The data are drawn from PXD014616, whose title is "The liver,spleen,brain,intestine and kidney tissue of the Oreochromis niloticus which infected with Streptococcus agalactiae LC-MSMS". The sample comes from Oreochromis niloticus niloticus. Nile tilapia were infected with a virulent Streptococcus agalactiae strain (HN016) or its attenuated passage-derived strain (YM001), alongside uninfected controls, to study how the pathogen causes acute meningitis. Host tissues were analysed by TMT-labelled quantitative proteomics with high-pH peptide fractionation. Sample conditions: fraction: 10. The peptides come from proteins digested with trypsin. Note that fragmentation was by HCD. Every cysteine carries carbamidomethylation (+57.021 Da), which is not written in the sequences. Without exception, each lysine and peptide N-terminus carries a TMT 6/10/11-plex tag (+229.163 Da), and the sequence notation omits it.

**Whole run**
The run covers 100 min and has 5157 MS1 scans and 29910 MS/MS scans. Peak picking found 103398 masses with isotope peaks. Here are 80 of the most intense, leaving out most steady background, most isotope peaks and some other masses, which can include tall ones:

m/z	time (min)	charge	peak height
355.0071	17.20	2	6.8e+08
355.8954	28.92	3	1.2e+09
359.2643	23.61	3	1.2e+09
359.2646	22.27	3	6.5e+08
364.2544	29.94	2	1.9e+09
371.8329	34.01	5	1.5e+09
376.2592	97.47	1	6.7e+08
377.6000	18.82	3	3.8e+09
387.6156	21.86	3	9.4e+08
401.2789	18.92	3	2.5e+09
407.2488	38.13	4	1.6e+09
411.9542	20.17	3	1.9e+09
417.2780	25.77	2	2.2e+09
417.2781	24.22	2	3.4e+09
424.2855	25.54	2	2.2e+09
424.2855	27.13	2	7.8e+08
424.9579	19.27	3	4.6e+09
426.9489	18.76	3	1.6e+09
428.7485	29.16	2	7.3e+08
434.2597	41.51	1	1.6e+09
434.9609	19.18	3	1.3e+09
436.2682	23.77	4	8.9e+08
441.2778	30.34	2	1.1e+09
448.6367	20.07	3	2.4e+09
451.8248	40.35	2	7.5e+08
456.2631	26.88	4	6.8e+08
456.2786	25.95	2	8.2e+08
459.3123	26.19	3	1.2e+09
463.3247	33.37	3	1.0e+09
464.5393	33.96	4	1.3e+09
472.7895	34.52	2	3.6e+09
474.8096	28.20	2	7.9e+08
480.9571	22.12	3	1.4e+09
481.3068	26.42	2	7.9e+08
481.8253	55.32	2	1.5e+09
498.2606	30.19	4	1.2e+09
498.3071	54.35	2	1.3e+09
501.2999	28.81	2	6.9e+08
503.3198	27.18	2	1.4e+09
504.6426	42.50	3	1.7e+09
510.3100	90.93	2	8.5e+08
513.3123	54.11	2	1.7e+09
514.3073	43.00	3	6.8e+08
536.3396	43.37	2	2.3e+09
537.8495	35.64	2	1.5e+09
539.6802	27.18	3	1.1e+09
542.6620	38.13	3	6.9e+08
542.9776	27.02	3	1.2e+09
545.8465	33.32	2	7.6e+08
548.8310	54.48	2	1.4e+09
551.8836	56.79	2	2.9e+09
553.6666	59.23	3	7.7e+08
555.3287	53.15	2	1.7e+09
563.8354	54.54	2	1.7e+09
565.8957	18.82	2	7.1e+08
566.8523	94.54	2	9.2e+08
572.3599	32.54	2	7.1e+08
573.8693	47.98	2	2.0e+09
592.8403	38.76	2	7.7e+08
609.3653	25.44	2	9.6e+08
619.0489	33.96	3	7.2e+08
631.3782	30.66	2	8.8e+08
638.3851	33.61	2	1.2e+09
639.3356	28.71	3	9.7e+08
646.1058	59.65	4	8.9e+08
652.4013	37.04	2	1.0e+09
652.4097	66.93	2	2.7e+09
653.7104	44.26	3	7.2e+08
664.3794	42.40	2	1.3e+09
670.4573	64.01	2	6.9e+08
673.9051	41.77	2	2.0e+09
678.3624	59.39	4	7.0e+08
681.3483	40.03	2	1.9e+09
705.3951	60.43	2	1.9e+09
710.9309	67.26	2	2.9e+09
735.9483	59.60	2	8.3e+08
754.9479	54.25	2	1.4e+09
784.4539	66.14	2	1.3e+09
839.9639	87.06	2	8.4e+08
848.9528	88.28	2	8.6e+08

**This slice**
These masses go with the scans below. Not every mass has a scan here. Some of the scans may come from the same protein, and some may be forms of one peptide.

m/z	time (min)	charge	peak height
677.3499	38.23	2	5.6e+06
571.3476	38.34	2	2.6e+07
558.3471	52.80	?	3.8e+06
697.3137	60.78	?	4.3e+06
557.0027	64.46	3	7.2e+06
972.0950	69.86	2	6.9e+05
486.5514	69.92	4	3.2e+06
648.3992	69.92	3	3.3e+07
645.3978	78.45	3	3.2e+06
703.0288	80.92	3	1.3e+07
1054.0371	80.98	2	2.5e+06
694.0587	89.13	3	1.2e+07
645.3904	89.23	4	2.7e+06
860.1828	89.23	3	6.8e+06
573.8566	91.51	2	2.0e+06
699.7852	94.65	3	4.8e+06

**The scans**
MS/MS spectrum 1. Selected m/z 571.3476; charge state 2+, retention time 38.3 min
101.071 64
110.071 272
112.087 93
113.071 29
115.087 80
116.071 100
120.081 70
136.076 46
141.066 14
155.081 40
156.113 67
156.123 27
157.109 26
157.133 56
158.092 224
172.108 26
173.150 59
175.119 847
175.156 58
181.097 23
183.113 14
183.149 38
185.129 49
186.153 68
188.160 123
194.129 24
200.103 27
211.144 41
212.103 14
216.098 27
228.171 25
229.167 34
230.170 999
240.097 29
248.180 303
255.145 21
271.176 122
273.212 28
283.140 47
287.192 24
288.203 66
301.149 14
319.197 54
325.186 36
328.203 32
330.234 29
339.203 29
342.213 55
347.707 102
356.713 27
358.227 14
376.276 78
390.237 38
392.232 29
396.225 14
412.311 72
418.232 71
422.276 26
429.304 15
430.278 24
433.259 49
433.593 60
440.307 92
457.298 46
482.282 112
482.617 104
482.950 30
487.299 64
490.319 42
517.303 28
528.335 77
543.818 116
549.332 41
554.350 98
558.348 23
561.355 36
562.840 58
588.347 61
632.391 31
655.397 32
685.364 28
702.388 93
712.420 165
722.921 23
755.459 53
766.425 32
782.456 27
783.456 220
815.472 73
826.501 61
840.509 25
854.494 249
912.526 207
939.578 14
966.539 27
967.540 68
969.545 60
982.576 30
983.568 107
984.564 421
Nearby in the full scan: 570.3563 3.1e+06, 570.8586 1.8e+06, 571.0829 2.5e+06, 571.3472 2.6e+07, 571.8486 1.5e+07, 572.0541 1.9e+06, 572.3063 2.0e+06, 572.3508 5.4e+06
Interpreted peaks: 230.170: whole tag | 175.119: y1 | 854.494: b7 | 158.092: y1-NH3 | 783.456: b6 | 712.420: b5 | 271.176: y2-NH3 | 554.350: b3 | 112.087: imm(R-NH3) | 702.388: y7 | 440.307: b2 | 815.472: y8 | 412.311: a2 | 288.203: y2 | 487.299: y5 | 588.347: y6 | 826.501: a7 | 562.840: p-NH3²⁺ | 342.213: y3-NH3 | 755.459: a6 | 655.397: b4 | 766.425: b6-NH3 | 685.364: y7-NH3 | 200.103: internal-GAA | 157.109: y1-H2O | 430.278: y4 | 301.149: internal-TGAA
Possible peptides: {"PLNTGAALR": "near certain"}
From: a variant or close relative of Collagen type VI alpha 3 chain (COL6A3, A0A669BIT2)

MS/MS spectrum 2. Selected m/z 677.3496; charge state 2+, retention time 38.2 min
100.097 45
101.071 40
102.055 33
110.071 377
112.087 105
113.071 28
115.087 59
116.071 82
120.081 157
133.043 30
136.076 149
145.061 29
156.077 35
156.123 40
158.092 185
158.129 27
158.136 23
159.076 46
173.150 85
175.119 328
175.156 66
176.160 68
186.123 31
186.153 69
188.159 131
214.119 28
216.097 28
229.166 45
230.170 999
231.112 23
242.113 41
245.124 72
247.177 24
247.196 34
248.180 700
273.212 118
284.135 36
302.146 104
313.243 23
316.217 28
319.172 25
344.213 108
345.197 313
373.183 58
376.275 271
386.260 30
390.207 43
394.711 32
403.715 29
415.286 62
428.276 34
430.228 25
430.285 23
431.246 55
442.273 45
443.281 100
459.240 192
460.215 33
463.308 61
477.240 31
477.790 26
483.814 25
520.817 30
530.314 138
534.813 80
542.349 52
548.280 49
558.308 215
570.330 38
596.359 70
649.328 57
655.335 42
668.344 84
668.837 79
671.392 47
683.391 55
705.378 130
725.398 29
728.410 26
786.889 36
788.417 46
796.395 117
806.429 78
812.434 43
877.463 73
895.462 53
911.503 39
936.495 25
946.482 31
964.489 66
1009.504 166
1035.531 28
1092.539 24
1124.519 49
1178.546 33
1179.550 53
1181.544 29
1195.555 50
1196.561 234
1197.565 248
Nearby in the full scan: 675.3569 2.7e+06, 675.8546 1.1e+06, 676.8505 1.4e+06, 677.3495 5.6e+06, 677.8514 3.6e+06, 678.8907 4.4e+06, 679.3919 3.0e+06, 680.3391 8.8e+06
Interpreted peaks: 230.170: whole tag | 175.119: y1 | 345.197: b1 | 558.308: b3 | 459.240: b2 | 158.092: y1-NH3 | 1009.504: y10 | 120.081: imm(F) | 530.314: a3 | 705.378: b4 | 796.395: y8 | 112.087: imm(R-NH3) | 302.146: y3-NH3 | 668.344: p-H2O²⁺ | 668.837: p-NH3²⁺ | 806.429: b5 | 877.463: b6 | 245.124: y2-NH3 | 964.489: b7 | 373.183: y4-NH3 | 649.328: y7 | 431.246: a2 | 895.462: y9 | 548.280: y6 | 788.417: b5-H2O | 390.207: y4 | 460.215: y5-NH3 | 477.240: y5 | 946.482: b7-H2O | 1035.531: b8 | 216.097: internal-SAG | 319.172: y3 | 936.495: a7 | 1092.539: b9
Possible peptides: {"DNVFTASAGSR": "near certain"}
From: a variant or close relative of Collagen type VI alpha 3 chain (COL6A3, A0A669BIT2)

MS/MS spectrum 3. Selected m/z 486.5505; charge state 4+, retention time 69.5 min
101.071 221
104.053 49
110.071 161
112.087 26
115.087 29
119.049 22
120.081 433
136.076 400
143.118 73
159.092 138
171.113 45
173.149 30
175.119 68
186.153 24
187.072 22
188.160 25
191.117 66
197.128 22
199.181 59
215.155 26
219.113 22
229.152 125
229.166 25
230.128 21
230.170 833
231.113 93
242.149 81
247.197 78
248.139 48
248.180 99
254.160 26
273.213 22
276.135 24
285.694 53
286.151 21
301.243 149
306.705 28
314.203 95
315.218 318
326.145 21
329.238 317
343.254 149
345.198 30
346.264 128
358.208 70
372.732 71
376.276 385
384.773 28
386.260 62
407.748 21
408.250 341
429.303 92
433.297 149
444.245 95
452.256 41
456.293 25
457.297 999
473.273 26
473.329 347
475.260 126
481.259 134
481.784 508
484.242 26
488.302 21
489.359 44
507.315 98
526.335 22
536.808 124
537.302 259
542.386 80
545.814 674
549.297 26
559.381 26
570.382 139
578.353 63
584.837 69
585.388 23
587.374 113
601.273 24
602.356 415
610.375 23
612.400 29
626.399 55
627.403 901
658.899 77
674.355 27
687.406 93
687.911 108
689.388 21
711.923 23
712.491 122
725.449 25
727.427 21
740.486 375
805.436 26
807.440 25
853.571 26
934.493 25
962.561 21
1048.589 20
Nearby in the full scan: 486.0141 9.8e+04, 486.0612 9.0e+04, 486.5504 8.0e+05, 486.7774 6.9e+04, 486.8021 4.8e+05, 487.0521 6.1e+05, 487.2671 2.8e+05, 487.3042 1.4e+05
Interpreted peaks: 457.297: b2 | 627.403: b4 | 230.170: whole tag | 545.814: y7²⁺ | 481.784: y6²⁺ | 120.081: imm(F) | 602.356: y8²⁺ | 376.276: y1 | 740.486: b5 | 473.329: y2 | 408.250: y5²⁺ | 315.218: y3²⁺ | 329.238: b1 | 537.302: y7-NH3²⁺ | 101.071: imm(Q) | 301.243: a1 | 570.382: b3 | 536.808: y7-H2O²⁺ | 712.491: a5 | 687.911: y10²⁺+i | 687.406: y10²⁺ | 429.303: a2 | 242.149: internal-QI | 542.386: a3 | 658.899: y9²⁺ | 143.118: internal-IG-CO | 372.732: y4²⁺ | 191.117: internal-FA-CO | 248.139: internal-QF-CO | 171.113: internal-IG | 612.400: y3-NH3 | 306.705: y3-NH3²⁺ | 112.087: imm(R-NH3) | 254.160: internal-RP | 853.571: b6 | 473.273: y6-NH3²⁺ | 276.135: internal-QF | 610.375: b4-NH3 | 219.113: internal-FA | 187.072: internal-AD | 962.561: y6 | 727.427: y4-NH3
Possible peptides: {"VQIGLLQFADRPK": "near certain"}
From: Collagen type VI alpha 3 chain (COL6A3, A0A669BIT2)

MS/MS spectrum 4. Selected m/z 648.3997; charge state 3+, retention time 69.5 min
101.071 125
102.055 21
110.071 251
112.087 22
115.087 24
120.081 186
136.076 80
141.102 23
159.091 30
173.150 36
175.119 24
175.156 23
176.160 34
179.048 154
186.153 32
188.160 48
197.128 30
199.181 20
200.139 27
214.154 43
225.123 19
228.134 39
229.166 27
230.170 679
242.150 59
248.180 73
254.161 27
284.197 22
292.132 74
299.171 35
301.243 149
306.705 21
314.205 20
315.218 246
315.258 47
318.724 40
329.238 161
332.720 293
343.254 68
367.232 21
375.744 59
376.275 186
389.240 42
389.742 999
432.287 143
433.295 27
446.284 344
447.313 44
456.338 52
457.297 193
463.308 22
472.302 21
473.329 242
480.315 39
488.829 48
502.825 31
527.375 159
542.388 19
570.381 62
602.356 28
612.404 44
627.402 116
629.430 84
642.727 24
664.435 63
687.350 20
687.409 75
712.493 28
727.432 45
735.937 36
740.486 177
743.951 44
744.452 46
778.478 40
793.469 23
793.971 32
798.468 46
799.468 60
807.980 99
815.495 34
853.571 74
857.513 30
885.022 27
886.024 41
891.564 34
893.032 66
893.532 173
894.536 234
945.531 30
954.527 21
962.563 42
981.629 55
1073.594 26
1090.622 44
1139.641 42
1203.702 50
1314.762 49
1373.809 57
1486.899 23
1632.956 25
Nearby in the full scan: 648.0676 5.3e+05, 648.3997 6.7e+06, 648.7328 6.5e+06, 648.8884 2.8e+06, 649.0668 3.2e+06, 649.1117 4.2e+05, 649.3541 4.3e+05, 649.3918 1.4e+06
Same neutral mass as scan 3, in a different charge state and at about the same time. Recurring here: that scan's b5, b6, y1, y2, y3²⁺, y6, y8²⁺ and y10²⁺.
Interpreted peaks: 230.170: whole tag | 315.218: y3²⁺ | 473.329: y2 | 457.297: b2 | 120.081: imm(F) | 376.275: y1 | 740.486: b5 | 329.238: b1 | 301.243: a1 | 101.071: imm(Q) | 627.402: b4 | 807.980: y12²⁺ | 629.430: y3 | 687.409: y10²⁺ | 853.571: b6 | 570.381: b3 | 799.468: y12-NH3²⁺ | 1373.809: y10 | 981.629: b7 | 1203.702: y8 | 1314.762: b10 | 744.452: y4 | 798.468: y5-NH3 | 727.432: y4-NH3 | 1090.622: y7 | 743.951: y11²⁺ | 612.404: y3-NH3 | 962.563: y6 | 735.937: b11²⁺ | 299.171: internal-QIG | 815.495: y5 | 945.531: y6-NH3 | 602.356: y8²⁺ | 712.493: a5 | 1073.594: y7-NH3 | 642.727: p-NH3³⁺ | 1486.899: y11 | 112.087: imm(R-NH3) | 284.197: internal-IGL | 306.705: y3-NH3²⁺ | 542.388: a3
Possible peptides: {"VQIGLLQFADRPK": "near certain"}
From: Collagen type VI alpha 3 chain (COL6A3, A0A669BIT2)

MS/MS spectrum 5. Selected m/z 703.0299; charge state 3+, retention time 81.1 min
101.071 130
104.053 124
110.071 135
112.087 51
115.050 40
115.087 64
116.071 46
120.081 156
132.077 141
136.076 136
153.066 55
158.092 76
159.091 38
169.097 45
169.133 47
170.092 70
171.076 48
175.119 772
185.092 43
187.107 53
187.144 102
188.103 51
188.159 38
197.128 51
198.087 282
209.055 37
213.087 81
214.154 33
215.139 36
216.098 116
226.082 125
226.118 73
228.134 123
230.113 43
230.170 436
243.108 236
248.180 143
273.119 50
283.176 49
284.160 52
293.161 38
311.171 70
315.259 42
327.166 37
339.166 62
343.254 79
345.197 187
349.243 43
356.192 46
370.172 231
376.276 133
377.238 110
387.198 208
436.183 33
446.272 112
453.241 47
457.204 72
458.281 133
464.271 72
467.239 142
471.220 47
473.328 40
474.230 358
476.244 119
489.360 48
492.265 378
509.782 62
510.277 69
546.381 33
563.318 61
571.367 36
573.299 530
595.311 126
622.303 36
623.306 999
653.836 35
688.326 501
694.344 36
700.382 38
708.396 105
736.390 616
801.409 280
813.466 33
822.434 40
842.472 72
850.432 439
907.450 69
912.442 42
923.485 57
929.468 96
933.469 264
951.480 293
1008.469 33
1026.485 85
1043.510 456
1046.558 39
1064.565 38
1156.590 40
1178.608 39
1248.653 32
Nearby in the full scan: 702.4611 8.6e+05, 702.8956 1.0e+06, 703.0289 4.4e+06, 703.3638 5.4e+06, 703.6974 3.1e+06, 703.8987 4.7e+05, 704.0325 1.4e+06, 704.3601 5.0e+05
Interpreted peaks: 623.306: b3 | 175.119: y1 | 736.390: b4 | 573.299: y5 | 688.326: y6 | 1043.510: y9 | 850.432: b5 | 230.170: whole tag | 492.265: b2 | 474.230: y4 | 951.480: b6 | 198.087: internal-NT-H2O | 801.409: y7 | 933.469: b6-H2O | 243.108: internal-NQ | 370.172: y3-NH3 | 387.198: y3 | 345.197: b1 | 120.081: imm(F) | 101.071: imm(Q) | 595.311: a3 | 104.053: imm(M) | 228.134: internal-IN | 216.098: internal-NT | 708.396: a4 | 187.144: internal-TI-CO | 929.468: y8 | 1026.485: y9-NH3 | 213.087: internal-PD | 158.092: y1-NH3 | 464.271: a2 | 457.204: y4-NH3 | 923.485: a6 | 187.107: internal-VS | 284.160: internal-VSP | 197.128: internal-TI-H2O | 112.087: imm(R-NH3) | 188.103: internal-NT-CO | 273.119: y2-NH3 | 471.220: internal-NQLD | 356.192: internal-INQ | 169.097: internal-VS-H2O | 185.092: internal-SP | 912.442: y8-NH3 | 1156.590: y10 | 822.434: a5 | 1046.558: b7-H2O | 1178.608: b8 | 1064.565: b7 | 215.139: internal-TI
Possible peptides: {"DFMINTINQLDVSPDR": "near certain"}
From: Collagen type VI alpha 3 chain (COL6A3, A0A669BIT2)

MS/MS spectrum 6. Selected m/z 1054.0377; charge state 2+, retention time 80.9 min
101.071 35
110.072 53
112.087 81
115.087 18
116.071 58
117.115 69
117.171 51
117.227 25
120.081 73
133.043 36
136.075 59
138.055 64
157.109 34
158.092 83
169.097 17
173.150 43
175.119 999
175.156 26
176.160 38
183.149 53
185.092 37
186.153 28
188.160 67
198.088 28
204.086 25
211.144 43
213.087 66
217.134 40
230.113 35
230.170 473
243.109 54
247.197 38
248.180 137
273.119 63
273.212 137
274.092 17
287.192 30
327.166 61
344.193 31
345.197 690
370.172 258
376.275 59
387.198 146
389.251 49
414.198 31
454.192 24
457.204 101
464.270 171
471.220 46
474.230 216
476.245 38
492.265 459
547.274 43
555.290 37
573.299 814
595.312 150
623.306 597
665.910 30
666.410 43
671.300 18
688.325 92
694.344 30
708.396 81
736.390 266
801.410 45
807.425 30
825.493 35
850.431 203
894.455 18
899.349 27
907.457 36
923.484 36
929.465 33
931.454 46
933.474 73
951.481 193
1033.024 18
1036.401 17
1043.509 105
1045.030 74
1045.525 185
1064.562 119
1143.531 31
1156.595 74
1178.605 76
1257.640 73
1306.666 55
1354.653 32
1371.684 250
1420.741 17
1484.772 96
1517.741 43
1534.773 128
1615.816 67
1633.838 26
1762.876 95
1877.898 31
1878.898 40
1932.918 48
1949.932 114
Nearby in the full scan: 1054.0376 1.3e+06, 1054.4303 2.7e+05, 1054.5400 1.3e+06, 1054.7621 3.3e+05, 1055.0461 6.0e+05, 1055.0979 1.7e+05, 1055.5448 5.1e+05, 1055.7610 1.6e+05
Same neutral mass as scan 5, in a different charge state and at about the same time. Recurring here: that scan's y3, y4, y5, y6, y7, y8, y9 and y10.
Interpreted peaks: 175.119: y1 | 573.299: y5 | 345.197: b1 | 623.306: b3 | 230.170: whole tag | 492.265: b2 | 736.390: b4 | 370.172: y3-NH3 | 1371.684: y12 | 474.230: y4 | 850.431: b5 | 951.481: b6 | 1045.525: p-NH3²⁺ | 464.270: a2 | 595.312: a3 | 387.198: y3 | 1534.773: b11 | 1064.562: b7 | 1043.509: y9 | 457.204: y4-NH3 | 1484.772: y13 | 1762.876: y15 | 688.325: y6 | 158.092: y1-NH3 | 708.396: a4 | 112.087: imm(R-NH3) | 1178.605: b8 | 1045.030: p-H2O²⁺ | 1156.595: y10 | 120.081: imm(F) | 933.474: b6-H2O | 1257.640: y11 | 1615.816: y14 | 213.087: internal-PD | 273.119: y2-NH3 | 1306.666: b9 | 243.109: internal-NQ | 471.220: internal-NQLD | 801.410: y7 | 1517.741: b11-NH3 | 185.092: internal-SP | 555.290: y5-H2O | 923.484: a6 | 101.071: imm(Q) | 157.109: y1-H2O | 929.465: y8 | 1354.653: y12-NH3 | 1633.838: b12 | 671.300: y6-NH3
Possible peptides: {"DFMINTINQLDVSPDR": "near certain"}
From: Collagen type VI alpha 3 chain (COL6A3, A0A669BIT2)

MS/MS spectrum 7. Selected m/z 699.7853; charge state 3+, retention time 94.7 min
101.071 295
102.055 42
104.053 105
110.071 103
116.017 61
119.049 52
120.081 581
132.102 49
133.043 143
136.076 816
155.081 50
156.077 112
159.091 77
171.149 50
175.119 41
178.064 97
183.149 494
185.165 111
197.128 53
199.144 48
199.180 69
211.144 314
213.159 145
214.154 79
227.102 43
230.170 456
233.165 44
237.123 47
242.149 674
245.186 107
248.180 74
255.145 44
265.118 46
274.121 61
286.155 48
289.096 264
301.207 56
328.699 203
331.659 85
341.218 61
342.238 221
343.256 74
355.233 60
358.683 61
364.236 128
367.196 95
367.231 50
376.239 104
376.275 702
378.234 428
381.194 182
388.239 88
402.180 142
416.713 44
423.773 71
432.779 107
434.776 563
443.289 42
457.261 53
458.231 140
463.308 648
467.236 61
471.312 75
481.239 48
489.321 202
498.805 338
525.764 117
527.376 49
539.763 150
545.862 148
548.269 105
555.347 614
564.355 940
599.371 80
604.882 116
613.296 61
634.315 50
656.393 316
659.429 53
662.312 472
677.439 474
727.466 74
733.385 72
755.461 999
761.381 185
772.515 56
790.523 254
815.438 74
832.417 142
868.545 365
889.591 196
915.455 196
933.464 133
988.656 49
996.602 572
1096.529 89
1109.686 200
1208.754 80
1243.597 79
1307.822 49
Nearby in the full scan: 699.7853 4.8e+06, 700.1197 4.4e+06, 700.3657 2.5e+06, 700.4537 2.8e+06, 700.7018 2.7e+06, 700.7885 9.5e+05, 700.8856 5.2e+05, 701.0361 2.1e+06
Interpreted peaks: 755.461: b5 | 564.355: y3 | 376.275: y1 | 463.308: y2 | 996.602: b7 | 677.439: y4 | 230.170: whole tag | 868.545: b6 | 656.393: b4 | 101.071: imm(Q) | 790.523: y5 | 1109.686: b8 | 889.591: y6 | 1208.754: b9 | 599.371: b3 | 471.312: b2 | 343.256: b1 | 727.466: a5 | 341.218: internal-VLQ | 355.233: internal-LQL | 772.515: y5-H2O | 659.429: y4-H2O | 988.656: y7 | 1307.822: b10
Possible peptides: {"IQQGVLQLVVLLTSK": "near certain"}
From: Collagen type VI alpha 3 chain (COL6A3, A0A669BIT2)

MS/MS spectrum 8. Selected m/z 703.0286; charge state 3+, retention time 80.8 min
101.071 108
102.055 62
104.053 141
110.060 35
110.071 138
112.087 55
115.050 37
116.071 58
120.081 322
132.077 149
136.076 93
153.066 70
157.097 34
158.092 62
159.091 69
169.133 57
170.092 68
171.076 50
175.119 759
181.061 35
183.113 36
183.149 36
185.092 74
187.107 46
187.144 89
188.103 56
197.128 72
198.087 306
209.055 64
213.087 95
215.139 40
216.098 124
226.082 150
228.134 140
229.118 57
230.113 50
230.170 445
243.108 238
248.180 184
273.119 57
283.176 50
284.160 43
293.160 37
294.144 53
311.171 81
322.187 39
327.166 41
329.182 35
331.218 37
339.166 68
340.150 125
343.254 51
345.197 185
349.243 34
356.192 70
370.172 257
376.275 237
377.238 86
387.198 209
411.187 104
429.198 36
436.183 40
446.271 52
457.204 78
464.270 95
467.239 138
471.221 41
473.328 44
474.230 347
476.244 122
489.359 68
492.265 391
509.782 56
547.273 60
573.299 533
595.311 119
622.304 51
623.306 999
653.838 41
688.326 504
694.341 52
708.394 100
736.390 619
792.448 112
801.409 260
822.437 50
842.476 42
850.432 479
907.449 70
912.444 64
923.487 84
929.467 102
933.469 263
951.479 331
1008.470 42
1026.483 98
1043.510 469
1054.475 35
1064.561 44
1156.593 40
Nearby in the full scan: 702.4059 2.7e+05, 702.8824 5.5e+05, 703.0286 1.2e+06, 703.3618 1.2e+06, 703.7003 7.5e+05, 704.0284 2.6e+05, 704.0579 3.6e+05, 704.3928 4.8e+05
Same neutral mass as scan 6, in a different charge state and at about the same time. Shared peaks include scan 6's y3, y4, y5, y6, y7, y8, y9 and y10.
Interpreted peaks: 623.306: b3 | 175.119: y1 | 736.390: b4 | 573.299: y5 | 688.326: y6 | 850.432: b5 | 1043.510: y9 | 230.170: whole tag | 492.265: b2 | 474.230: y4 | 951.479: b6 | 120.081: imm(F) | 198.087: internal-NT-H2O | 933.469: b6-H2O | 801.409: y7 | 370.172: y3-NH3 | 243.108: internal-NQ | 387.198: y3 | 345.197: b1 | 104.053: imm(M) | 228.134: internal-IN | 216.098: internal-NT | 595.311: a3 | 101.071: imm(Q) | 929.467: y8 | 708.394: a4 | 1026.483: y9-NH3 | 464.270: a2 | 213.087: internal-PD | 187.144: internal-TI-CO | 923.487: a6 | 311.171: internal-INT-H2O | 457.204: y4-NH3 | 185.092: internal-SP | 197.128: internal-TI-H2O | 356.192: internal-INQ | 912.444: y8-NH3 | 158.092: y1-NH3 | 273.119: y2-NH3 | 229.118: internal-LD | 188.103: internal-NT-CO | 112.087: imm(R-NH3) | 822.437: a5 | 187.107: internal-VS | 1064.561: b7 | 284.160: internal-VSP | 471.221: internal-NQLD | 1156.593: y10 | 215.139: internal-TI | 329.182: internal-INT | 157.097: internal-SP-CO
Possible peptides: {"DFMINTINQLDVSPDR": "near certain"}
From: Collagen type VI alpha 3 chain (COL6A3, A0A669BIT2)

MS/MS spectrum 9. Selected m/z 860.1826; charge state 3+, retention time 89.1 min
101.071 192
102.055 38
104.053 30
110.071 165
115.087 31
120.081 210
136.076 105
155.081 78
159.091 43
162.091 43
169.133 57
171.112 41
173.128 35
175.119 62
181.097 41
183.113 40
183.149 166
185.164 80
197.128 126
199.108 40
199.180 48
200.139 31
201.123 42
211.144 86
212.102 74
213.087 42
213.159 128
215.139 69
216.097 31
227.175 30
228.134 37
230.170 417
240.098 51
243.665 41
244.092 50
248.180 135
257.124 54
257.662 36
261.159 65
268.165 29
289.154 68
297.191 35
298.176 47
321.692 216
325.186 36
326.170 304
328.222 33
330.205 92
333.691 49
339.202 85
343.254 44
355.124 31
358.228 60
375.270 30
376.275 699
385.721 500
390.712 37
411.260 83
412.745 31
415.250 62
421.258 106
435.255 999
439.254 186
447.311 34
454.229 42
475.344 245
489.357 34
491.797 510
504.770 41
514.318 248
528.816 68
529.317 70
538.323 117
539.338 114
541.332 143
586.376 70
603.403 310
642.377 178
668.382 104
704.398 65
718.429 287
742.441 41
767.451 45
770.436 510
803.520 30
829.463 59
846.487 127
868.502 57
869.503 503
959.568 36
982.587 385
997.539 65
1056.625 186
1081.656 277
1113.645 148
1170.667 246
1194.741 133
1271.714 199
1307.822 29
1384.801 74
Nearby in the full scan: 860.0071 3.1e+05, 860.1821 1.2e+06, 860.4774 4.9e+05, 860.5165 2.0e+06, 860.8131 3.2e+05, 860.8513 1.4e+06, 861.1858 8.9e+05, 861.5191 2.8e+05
Interpreted peaks: 376.275: y1 | 770.436: b5 | 869.503: b6 | 230.170: whole tag | 982.587: b7 | 603.403: y3 | 718.429: y4 | 1081.656: b8 | 514.318: b3 | 1170.667: y9 | 475.344: y2 | 1271.714: y10 | 101.071: imm(Q) | 1056.625: y7 | 642.377: b4 | 183.149: internal-PL-CO | 1113.645: y8 | 1194.741: b9 | 213.159: internal-VL | 846.487: y5 | 197.128: internal-IT-H2O | 211.144: internal-PL | 339.202: internal-PLQ | 185.164: internal-VL-CO | 155.081: internal-GP | 212.102: internal-GGP | 1384.801: y11 | 586.376: y3-NH3 | 529.317: y7²⁺+i | 215.139: internal-IT | 528.816: y7²⁺ | 415.250: b2 | 358.228: b1 | 829.463: y5-NH3 | 257.124: internal-QQ | 244.092: internal-QD | 199.180: internal-LI-CO | 454.229: internal-PLQD | 742.441: a5 | 228.134: internal-VQ | 959.568: y6 | 325.186: internal-GGPL | 328.222: internal-LIT | 216.097: internal-TGG | 200.139: internal-VQ-CO | 227.175: internal-LI | 268.165: internal-GPL | 1307.822: b10
Possible peptides: {"QGVQQVLVLITGGPLQDQVK": "near certain"}
From: Collagen type VI alpha 3 chain (COL6A3, A0A669BIT2)

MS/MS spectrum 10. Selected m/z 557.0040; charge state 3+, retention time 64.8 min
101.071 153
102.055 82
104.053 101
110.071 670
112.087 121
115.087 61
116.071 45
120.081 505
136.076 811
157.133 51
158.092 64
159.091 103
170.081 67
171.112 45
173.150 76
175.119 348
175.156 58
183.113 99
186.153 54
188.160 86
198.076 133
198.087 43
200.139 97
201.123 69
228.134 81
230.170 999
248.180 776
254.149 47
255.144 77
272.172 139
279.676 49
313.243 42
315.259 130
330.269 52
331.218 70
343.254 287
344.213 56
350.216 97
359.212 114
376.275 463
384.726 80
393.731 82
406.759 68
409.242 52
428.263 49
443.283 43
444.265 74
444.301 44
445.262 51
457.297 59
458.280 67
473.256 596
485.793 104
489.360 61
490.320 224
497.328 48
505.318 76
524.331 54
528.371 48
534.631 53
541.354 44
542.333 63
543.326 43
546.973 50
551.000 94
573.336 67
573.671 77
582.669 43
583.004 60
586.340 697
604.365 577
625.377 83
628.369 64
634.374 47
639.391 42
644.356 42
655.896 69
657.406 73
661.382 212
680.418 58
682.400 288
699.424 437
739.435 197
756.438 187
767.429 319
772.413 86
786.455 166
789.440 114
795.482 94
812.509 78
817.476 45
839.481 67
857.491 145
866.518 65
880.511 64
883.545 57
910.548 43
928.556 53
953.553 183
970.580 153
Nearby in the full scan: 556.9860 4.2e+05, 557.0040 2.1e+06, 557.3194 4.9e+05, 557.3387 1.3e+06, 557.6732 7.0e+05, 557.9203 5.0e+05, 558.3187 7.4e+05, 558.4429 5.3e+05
Interpreted peaks: 230.170: whole tag | 586.340: b3 | 473.256: b2 | 699.424: b4 | 175.119: y1 | 682.400: b4-NH3 | 739.435: b12-NH3²⁺ | 953.553: b7-NH3 | 786.455: b5 | 970.580: b7 | 857.491: b6 | 272.172: y2 | 112.087: imm(R-NH3) | 359.212: b1 | 485.793: y9²⁺ | 350.216: y6²⁺ | 795.482: y7-NH3 | 551.000: p-H2O³⁺ | 625.377: y5-NH3 | 102.055: imm(E) | 812.509: y7 | 255.144: y2-NH3 | 331.218: a1 | 655.896: y12²⁺ | 406.759: y7²⁺ | 839.481: b6-H2O | 866.518: y8-NH3 | 158.092: y1-NH3 | 542.333: y10²⁺ | 883.545: y8 | 524.331: y4-NH3 | 445.262: a2 | 428.263: internal-GTIR | 541.354: y4
Possible peptides: {"ENIISALGTIRPR": "near certain"}
From: Collagen type VI alpha 3 chain (COL6A3, A0A669BIT2)

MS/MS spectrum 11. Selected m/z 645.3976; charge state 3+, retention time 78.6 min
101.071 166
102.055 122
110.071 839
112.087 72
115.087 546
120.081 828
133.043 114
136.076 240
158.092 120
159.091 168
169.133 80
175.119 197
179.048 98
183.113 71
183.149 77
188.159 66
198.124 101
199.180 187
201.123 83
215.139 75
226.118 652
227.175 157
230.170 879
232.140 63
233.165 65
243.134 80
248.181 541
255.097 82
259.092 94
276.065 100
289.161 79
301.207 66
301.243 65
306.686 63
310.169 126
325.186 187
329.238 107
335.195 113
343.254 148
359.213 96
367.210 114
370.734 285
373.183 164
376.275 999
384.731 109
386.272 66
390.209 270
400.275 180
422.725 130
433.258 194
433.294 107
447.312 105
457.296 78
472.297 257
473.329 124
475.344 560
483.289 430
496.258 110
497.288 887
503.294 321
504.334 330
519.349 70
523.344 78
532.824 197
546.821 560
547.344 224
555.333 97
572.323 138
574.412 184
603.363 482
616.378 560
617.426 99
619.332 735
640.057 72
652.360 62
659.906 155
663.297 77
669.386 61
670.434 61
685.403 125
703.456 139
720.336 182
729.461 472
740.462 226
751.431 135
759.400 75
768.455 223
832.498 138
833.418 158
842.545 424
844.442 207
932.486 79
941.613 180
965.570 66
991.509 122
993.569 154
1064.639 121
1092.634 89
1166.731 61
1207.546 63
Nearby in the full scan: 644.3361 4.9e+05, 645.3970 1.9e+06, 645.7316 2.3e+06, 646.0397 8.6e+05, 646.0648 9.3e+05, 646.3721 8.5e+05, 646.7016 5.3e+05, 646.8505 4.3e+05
Interpreted peaks: 497.288: b7²⁺ | 230.170: whole tag | 546.821: b8²⁺ | 616.378: y6 | 603.363: b9²⁺ | 729.461: y7 | 842.545: y8 | 503.294: y5 | 390.209: y4 | 740.462: a5 | 768.455: b5 | 175.119: y1 | 433.258: b6²⁺ | 325.186: internal-VPQ | 941.613: y9 | 101.071: imm(Q) | 373.183: y4-NH3 | 659.906: b10²⁺ | 993.569: b7 | 751.431: b5-NH3 | 102.055: imm(E) | 1064.639: a8 | 158.092: y1-NH3 | 335.195: b4²⁺ | 384.731: b5²⁺ | 1092.634: b8 | 289.161: y3 | 112.087: imm(R-NH3) | 965.570: a7 | 386.272: b1 | 232.140: y2 | 306.686: b3²⁺ | 652.360: b4-NH3 | 669.386: b4 | 1166.731: y11
Possible peptides: {"RPEGVPQVLILITGGR": "near certain"}
From: a variant or close relative of Collagen type VI alpha 3 chain (COL6A3, A0A669BIT2)

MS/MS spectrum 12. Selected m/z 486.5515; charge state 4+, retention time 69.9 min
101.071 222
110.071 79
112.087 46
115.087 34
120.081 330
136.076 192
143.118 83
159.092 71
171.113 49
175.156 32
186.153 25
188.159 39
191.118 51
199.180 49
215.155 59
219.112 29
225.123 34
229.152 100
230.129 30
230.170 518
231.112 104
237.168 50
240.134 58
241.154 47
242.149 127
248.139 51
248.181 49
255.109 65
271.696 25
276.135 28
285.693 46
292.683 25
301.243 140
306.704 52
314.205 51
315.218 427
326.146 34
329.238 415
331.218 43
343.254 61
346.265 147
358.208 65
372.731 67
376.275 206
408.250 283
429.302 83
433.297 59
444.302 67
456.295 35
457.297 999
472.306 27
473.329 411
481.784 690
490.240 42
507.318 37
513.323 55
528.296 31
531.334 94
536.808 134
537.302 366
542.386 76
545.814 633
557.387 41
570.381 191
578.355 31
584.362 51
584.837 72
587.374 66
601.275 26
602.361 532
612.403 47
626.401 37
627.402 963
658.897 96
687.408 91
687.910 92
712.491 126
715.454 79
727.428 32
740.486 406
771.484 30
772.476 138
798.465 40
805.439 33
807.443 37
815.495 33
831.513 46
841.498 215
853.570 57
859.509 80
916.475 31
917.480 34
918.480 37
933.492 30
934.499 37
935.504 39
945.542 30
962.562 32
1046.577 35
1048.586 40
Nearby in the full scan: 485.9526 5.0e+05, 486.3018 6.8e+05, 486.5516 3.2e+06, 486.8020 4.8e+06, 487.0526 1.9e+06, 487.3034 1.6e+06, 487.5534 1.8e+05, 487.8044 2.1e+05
The same neutral mass as scan 4, at another charge and at about the same time. Shared peaks include scan 4's b6, y1, y2, y3²⁺, y5, y6, y8²⁺ and y10²⁺.
Interpreted peaks: 457.297: b2 | 627.402: b4 | 481.784: y6²⁺ | 545.814: y7²⁺ | 602.361: y8²⁺ | 230.170: whole tag | 315.218: y3²⁺ | 329.238: b1 | 473.329: y2 | 740.486: b5 | 537.302: y7-NH3²⁺ | 120.081: imm(F) | 408.250: y5²⁺ | 101.071: imm(Q) | 376.275: y1 | 570.381: b3 | 301.243: a1 | 536.808: y7-H2O²⁺ | 242.149: internal-QI | 712.491: a5 | 658.897: y9²⁺ | 687.910: y10²⁺+i | 687.408: y10²⁺ | 143.118: internal-IG-CO | 429.302: a2 | 542.386: a3 | 372.731: y4²⁺ | 853.570: b6 | 306.704: y3-NH3²⁺ | 191.118: internal-FA-CO | 248.139: internal-QF-CO | 237.168: y2²⁺ | 171.113: internal-IG | 612.403: y3-NH3 | 112.087: imm(R-NH3) | 490.240: internal-FADR | 798.465: y5-NH3 | 815.495: y5 | 727.428: y4-NH3 | 962.562: y6 | 945.542: y6-NH3 | 219.112: internal-FA | 276.135: internal-QF
Possible peptides: {"VQIGLLQFADRPK": "near certain"}
From: Collagen type VI alpha 3 chain (COL6A3, A0A669BIT2)

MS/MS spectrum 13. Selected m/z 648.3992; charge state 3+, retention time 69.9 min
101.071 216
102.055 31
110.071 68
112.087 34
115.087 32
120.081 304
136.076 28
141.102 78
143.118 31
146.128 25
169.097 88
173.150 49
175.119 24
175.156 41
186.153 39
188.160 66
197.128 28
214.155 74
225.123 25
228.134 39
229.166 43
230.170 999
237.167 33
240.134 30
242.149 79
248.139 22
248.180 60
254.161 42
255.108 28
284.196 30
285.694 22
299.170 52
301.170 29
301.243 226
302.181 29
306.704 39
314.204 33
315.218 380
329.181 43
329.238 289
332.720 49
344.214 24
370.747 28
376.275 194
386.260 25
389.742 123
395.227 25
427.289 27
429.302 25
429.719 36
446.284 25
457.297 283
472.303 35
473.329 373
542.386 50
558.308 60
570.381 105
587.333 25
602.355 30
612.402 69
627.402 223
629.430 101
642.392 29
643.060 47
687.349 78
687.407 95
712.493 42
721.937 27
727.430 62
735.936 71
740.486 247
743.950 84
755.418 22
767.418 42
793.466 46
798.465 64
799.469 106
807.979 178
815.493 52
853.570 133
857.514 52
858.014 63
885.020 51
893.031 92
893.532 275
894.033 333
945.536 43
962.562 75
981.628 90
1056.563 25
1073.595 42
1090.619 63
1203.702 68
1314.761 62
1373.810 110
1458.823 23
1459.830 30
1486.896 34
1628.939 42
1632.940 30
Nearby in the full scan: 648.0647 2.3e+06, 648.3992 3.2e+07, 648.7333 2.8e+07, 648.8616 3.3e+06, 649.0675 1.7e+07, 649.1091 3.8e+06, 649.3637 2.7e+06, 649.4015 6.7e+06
The same neutral mass as scan 12, in a different charge state and at about the same time. The peaks in common include scan 12's y1, y2, y2²⁺, y3²⁺, y5, y6, y8²⁺ and y10²⁺.
Interpreted peaks: 230.170: whole tag | 315.218: y3²⁺ | 473.329: y2 | 120.081: imm(F) | 329.238: b1 | 457.297: b2 | 740.486: b5 | 301.243: a1 | 627.402: b4 | 101.071: imm(Q) | 376.275: y1 | 807.979: y12²⁺ | 853.570: b6 | 1373.810: y10 | 799.469: y12-NH3²⁺ | 570.381: b3 | 629.430: y3 | 687.407: y10²⁺ | 981.628: b7 | 743.950: y11²⁺ | 242.149: internal-QI | 962.562: y6 | 214.155: internal-QI-CO | 735.936: b11²⁺ | 612.402: y3-NH3 | 1203.702: y8 | 798.465: y5-NH3 | 1090.619: y7 | 727.430: y4-NH3 | 1314.761: b10 | 299.170: internal-QIG | 815.493: y5 | 542.386: a3 | 945.536: y6-NH3 | 254.161: internal-RP | 1073.595: y7-NH3 | 712.493: a5 | 306.704: y3-NH3²⁺ | 1486.896: y11 | 112.087: imm(R-NH3) | 237.167: y2²⁺ | 284.196: internal-IGL | 602.355: y8²⁺ | 642.392: p-H2O³⁺ | 429.302: a2
Possible peptides: {"VQIGLLQFADRPK": "near certain"}
From: Collagen type VI alpha 3 chain (COL6A3, A0A669BIT2)

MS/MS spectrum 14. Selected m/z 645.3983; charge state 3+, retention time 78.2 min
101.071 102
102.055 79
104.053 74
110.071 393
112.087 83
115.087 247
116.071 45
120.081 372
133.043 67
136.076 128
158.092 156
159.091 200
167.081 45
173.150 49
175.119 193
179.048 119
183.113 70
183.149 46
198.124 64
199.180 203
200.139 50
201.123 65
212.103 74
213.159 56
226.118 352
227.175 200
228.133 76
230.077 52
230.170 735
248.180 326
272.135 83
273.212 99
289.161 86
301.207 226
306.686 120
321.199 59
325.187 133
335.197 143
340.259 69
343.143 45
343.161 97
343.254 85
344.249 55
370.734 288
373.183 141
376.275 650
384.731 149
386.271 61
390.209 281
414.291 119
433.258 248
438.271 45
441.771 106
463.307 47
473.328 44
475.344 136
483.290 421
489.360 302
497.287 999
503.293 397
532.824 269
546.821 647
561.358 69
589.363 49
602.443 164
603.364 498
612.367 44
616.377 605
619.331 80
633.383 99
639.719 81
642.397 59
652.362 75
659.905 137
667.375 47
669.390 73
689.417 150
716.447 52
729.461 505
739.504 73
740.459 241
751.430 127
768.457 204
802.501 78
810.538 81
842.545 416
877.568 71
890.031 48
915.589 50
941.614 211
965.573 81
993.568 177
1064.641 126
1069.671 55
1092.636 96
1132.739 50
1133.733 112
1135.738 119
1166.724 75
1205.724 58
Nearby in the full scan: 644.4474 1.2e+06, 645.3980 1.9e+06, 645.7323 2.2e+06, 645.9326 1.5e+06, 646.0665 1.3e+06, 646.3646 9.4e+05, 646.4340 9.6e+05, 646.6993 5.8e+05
Same precursor as scan 11 and at about the same time. The peaks in common include scan 11's y3, y4, y5, y6, y7, y8, y9 and y11.
Interpreted peaks: 497.287: b7²⁺ | 230.170: whole tag | 546.821: b8²⁺ | 616.377: y6 | 729.461: y7 | 603.364: b9²⁺ | 842.545: y8 | 503.293: y5 | 226.118: internal-PQ | 390.209: y4 | 433.258: b6²⁺ | 740.459: a5 | 941.614: y9 | 768.457: b5 | 199.180: internal-LI-CO | 227.175: internal-LI | 175.119: y1 | 993.568: b7 | 158.092: y1-NH3 | 384.731: b5²⁺ | 335.197: b4²⁺ | 373.183: y4-NH3 | 659.905: b10²⁺ | 325.187: internal-VPQ | 751.430: b5-NH3 | 1064.641: a8 | 306.686: b3²⁺ | 101.071: imm(Q) | 1092.636: b8 | 289.161: y3 | 112.087: imm(R-NH3) | 272.135: y3-NH3 | 965.573: a7 | 639.719: p-NH3³⁺ | 102.055: imm(E) | 228.133: internal-QV | 1166.724: y11 | 652.362: b4-NH3 | 669.390: b4 | 340.259: internal-LIL | 198.124: internal-PQ-CO | 386.271: b1 | 1205.724: b9 | 213.159: internal-VL | 1069.671: y10 | 716.447: b11²⁺ | 200.139: internal-QV-CO | 438.271: internal-PQVL | 612.367: b3
Possible peptides: {"RPEGVPQVLILITGGR": "near certain"}
From: a variant or close relative of Collagen type VI alpha 3 chain (COL6A3, A0A669BIT2)

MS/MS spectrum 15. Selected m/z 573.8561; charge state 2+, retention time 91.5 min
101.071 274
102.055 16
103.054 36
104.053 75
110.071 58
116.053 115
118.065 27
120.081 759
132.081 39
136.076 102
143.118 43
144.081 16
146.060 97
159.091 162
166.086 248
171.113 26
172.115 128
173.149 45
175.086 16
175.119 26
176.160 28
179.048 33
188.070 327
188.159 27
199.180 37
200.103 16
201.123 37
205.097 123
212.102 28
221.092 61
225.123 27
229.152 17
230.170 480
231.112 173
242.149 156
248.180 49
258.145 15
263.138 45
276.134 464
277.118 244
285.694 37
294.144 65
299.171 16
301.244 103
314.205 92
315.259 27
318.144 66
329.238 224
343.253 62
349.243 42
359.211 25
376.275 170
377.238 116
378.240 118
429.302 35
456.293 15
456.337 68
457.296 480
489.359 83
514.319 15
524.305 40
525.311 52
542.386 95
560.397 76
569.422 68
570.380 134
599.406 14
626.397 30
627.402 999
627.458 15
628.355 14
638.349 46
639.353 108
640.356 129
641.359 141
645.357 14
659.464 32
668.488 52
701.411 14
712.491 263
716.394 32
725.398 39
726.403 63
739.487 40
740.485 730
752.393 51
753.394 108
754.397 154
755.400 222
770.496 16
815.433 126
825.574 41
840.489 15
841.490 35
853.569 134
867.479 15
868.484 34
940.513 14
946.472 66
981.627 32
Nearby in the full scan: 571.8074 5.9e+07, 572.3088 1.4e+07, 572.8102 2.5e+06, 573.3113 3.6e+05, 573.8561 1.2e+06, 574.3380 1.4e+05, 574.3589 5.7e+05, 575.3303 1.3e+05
Relative to scan 3, the neutral mass is about 796.48 Da lighter. Shared peaks include that scan's b1, b2, b3, b4, b5 and b6. Moved by the same mass: scan 3's y6 to 166.086 (y1 here).
Interpreted peaks: 627.402: b4 | 120.081: imm(F) | 740.485: b5 | 230.170: whole tag | 457.296: b2 | 276.134: y2-H2O | 101.071: imm(Q) | 712.491: a5 | 166.086: y1 | 277.118: y2-NH3 | 329.238: b1 | 853.569: b6 | 570.380: b3 | 301.244: a1 | 542.386: a3 | 294.144: y2 | 825.574: a6 | 429.302: a2 | 981.627: b7 | 299.171: internal-QIG | 599.406: a4
Possible peptides: {"VQIGLLQF": "near certain"}
From: Collagen type VI alpha 3 chain (COL6A3, A0A669BIT2)

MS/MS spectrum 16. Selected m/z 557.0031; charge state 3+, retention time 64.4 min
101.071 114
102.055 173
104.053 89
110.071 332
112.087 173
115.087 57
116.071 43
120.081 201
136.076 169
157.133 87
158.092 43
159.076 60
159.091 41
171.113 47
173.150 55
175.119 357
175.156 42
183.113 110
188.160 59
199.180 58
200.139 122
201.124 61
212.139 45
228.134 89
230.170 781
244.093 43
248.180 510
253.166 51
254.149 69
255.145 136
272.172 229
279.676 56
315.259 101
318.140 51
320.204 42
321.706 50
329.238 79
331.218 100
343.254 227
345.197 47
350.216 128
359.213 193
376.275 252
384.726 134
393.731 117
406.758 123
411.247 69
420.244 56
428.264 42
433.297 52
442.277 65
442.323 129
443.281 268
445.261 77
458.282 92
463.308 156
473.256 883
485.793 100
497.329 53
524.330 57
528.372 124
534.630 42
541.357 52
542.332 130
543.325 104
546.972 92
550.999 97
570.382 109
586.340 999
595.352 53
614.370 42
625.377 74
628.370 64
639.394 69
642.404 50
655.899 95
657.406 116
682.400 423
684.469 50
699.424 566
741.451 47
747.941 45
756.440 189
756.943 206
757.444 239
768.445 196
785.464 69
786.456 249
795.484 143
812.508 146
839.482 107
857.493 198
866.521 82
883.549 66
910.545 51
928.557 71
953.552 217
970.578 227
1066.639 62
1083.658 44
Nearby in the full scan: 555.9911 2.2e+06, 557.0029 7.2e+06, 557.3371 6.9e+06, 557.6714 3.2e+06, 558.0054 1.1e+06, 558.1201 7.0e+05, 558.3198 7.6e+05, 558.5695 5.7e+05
Same precursor as scan 10 and at about the same time. Recurring here: scan 10's y4, y6²⁺, y7, y7²⁺, y8, y9²⁺, y10²⁺ and y12²⁺.
Interpreted peaks: 586.340: b3 | 473.256: b2 | 230.170: whole tag | 699.424: b4 | 682.400: b4-NH3 | 175.119: y1 | 786.456: b5 | 272.172: y2 | 970.578: b7 | 953.552: b7-NH3 | 857.493: b6 | 768.445: b5-H2O | 359.213: b1 | 102.055: imm(E) | 112.087: imm(R-NH3) | 812.508: y7 | 795.484: y7-NH3 | 255.145: y2-NH3 | 542.332: y10²⁺ | 350.216: y6²⁺ | 406.758: y7²⁺ | 200.139: internal-NI-CO | 183.113: internal-IS-H2O | 839.482: b6-H2O | 485.793: y9²⁺ | 331.218: a1 | 550.999: p-H2O³⁺ | 655.899: y12²⁺ | 228.134: internal-NI | 866.521: y8-NH3 | 445.261: a2 | 625.377: y5-NH3 | 411.247: y3-NH3 | 883.549: y8 | 442.277: y8²⁺ | 1066.639: y10-NH3 | 201.124: internal-IS | 159.076: internal-SA | 524.330: y4-NH3 | 541.357: y4 | 642.404: y5 | 321.706: y5²⁺ | 171.113: internal-LG | 747.941: b12²⁺ | 1083.658: y10 | 158.092: y1-NH3 | 428.264: internal-GTIR
Possible peptides: {"ENIISALGTIRPR": "near certain"}
From: Collagen type VI alpha 3 chain (COL6A3, A0A669BIT2)

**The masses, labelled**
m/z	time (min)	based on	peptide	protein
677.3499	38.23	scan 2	DNVFTASAGSR	a variant or close relative of COL6A3
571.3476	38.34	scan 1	PLNTGAALR	a variant or close relative of COL6A3
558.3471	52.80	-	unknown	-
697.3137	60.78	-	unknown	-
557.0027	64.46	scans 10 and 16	ENIISALGTIRPR	COL6A3
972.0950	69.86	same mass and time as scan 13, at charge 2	VQIGLLQFADRPK	COL6A3
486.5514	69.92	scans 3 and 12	VQIGLLQFADRPK	COL6A3
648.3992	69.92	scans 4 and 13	VQIGLLQFADRPK	COL6A3
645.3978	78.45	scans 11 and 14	RPEGVPQVLILITGGR	a variant or close relative of COL6A3
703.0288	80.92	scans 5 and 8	DFMINTINQLDVSPDR	COL6A3
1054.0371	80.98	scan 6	DFMINTINQLDVSPDR	COL6A3
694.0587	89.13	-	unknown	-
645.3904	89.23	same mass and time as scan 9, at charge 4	QGVQQVLVLITGGPLQDQVK	COL6A3
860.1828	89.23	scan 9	QGVQQVLVLITGGPLQDQVK	COL6A3
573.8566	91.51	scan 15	VQIGLLQF	COL6A3
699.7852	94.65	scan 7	IQQGVLQLVVLLTSK	COL6A3

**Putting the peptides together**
- Scans 1, 2, 3, 4, 5, 6, 7, 8, 9, 10, 11, 12, 13, 14, 15 and 16: 9 peptides of Collagen type VI alpha 3 chain (COL6A3, A0A669BIT2) or of its close relatives.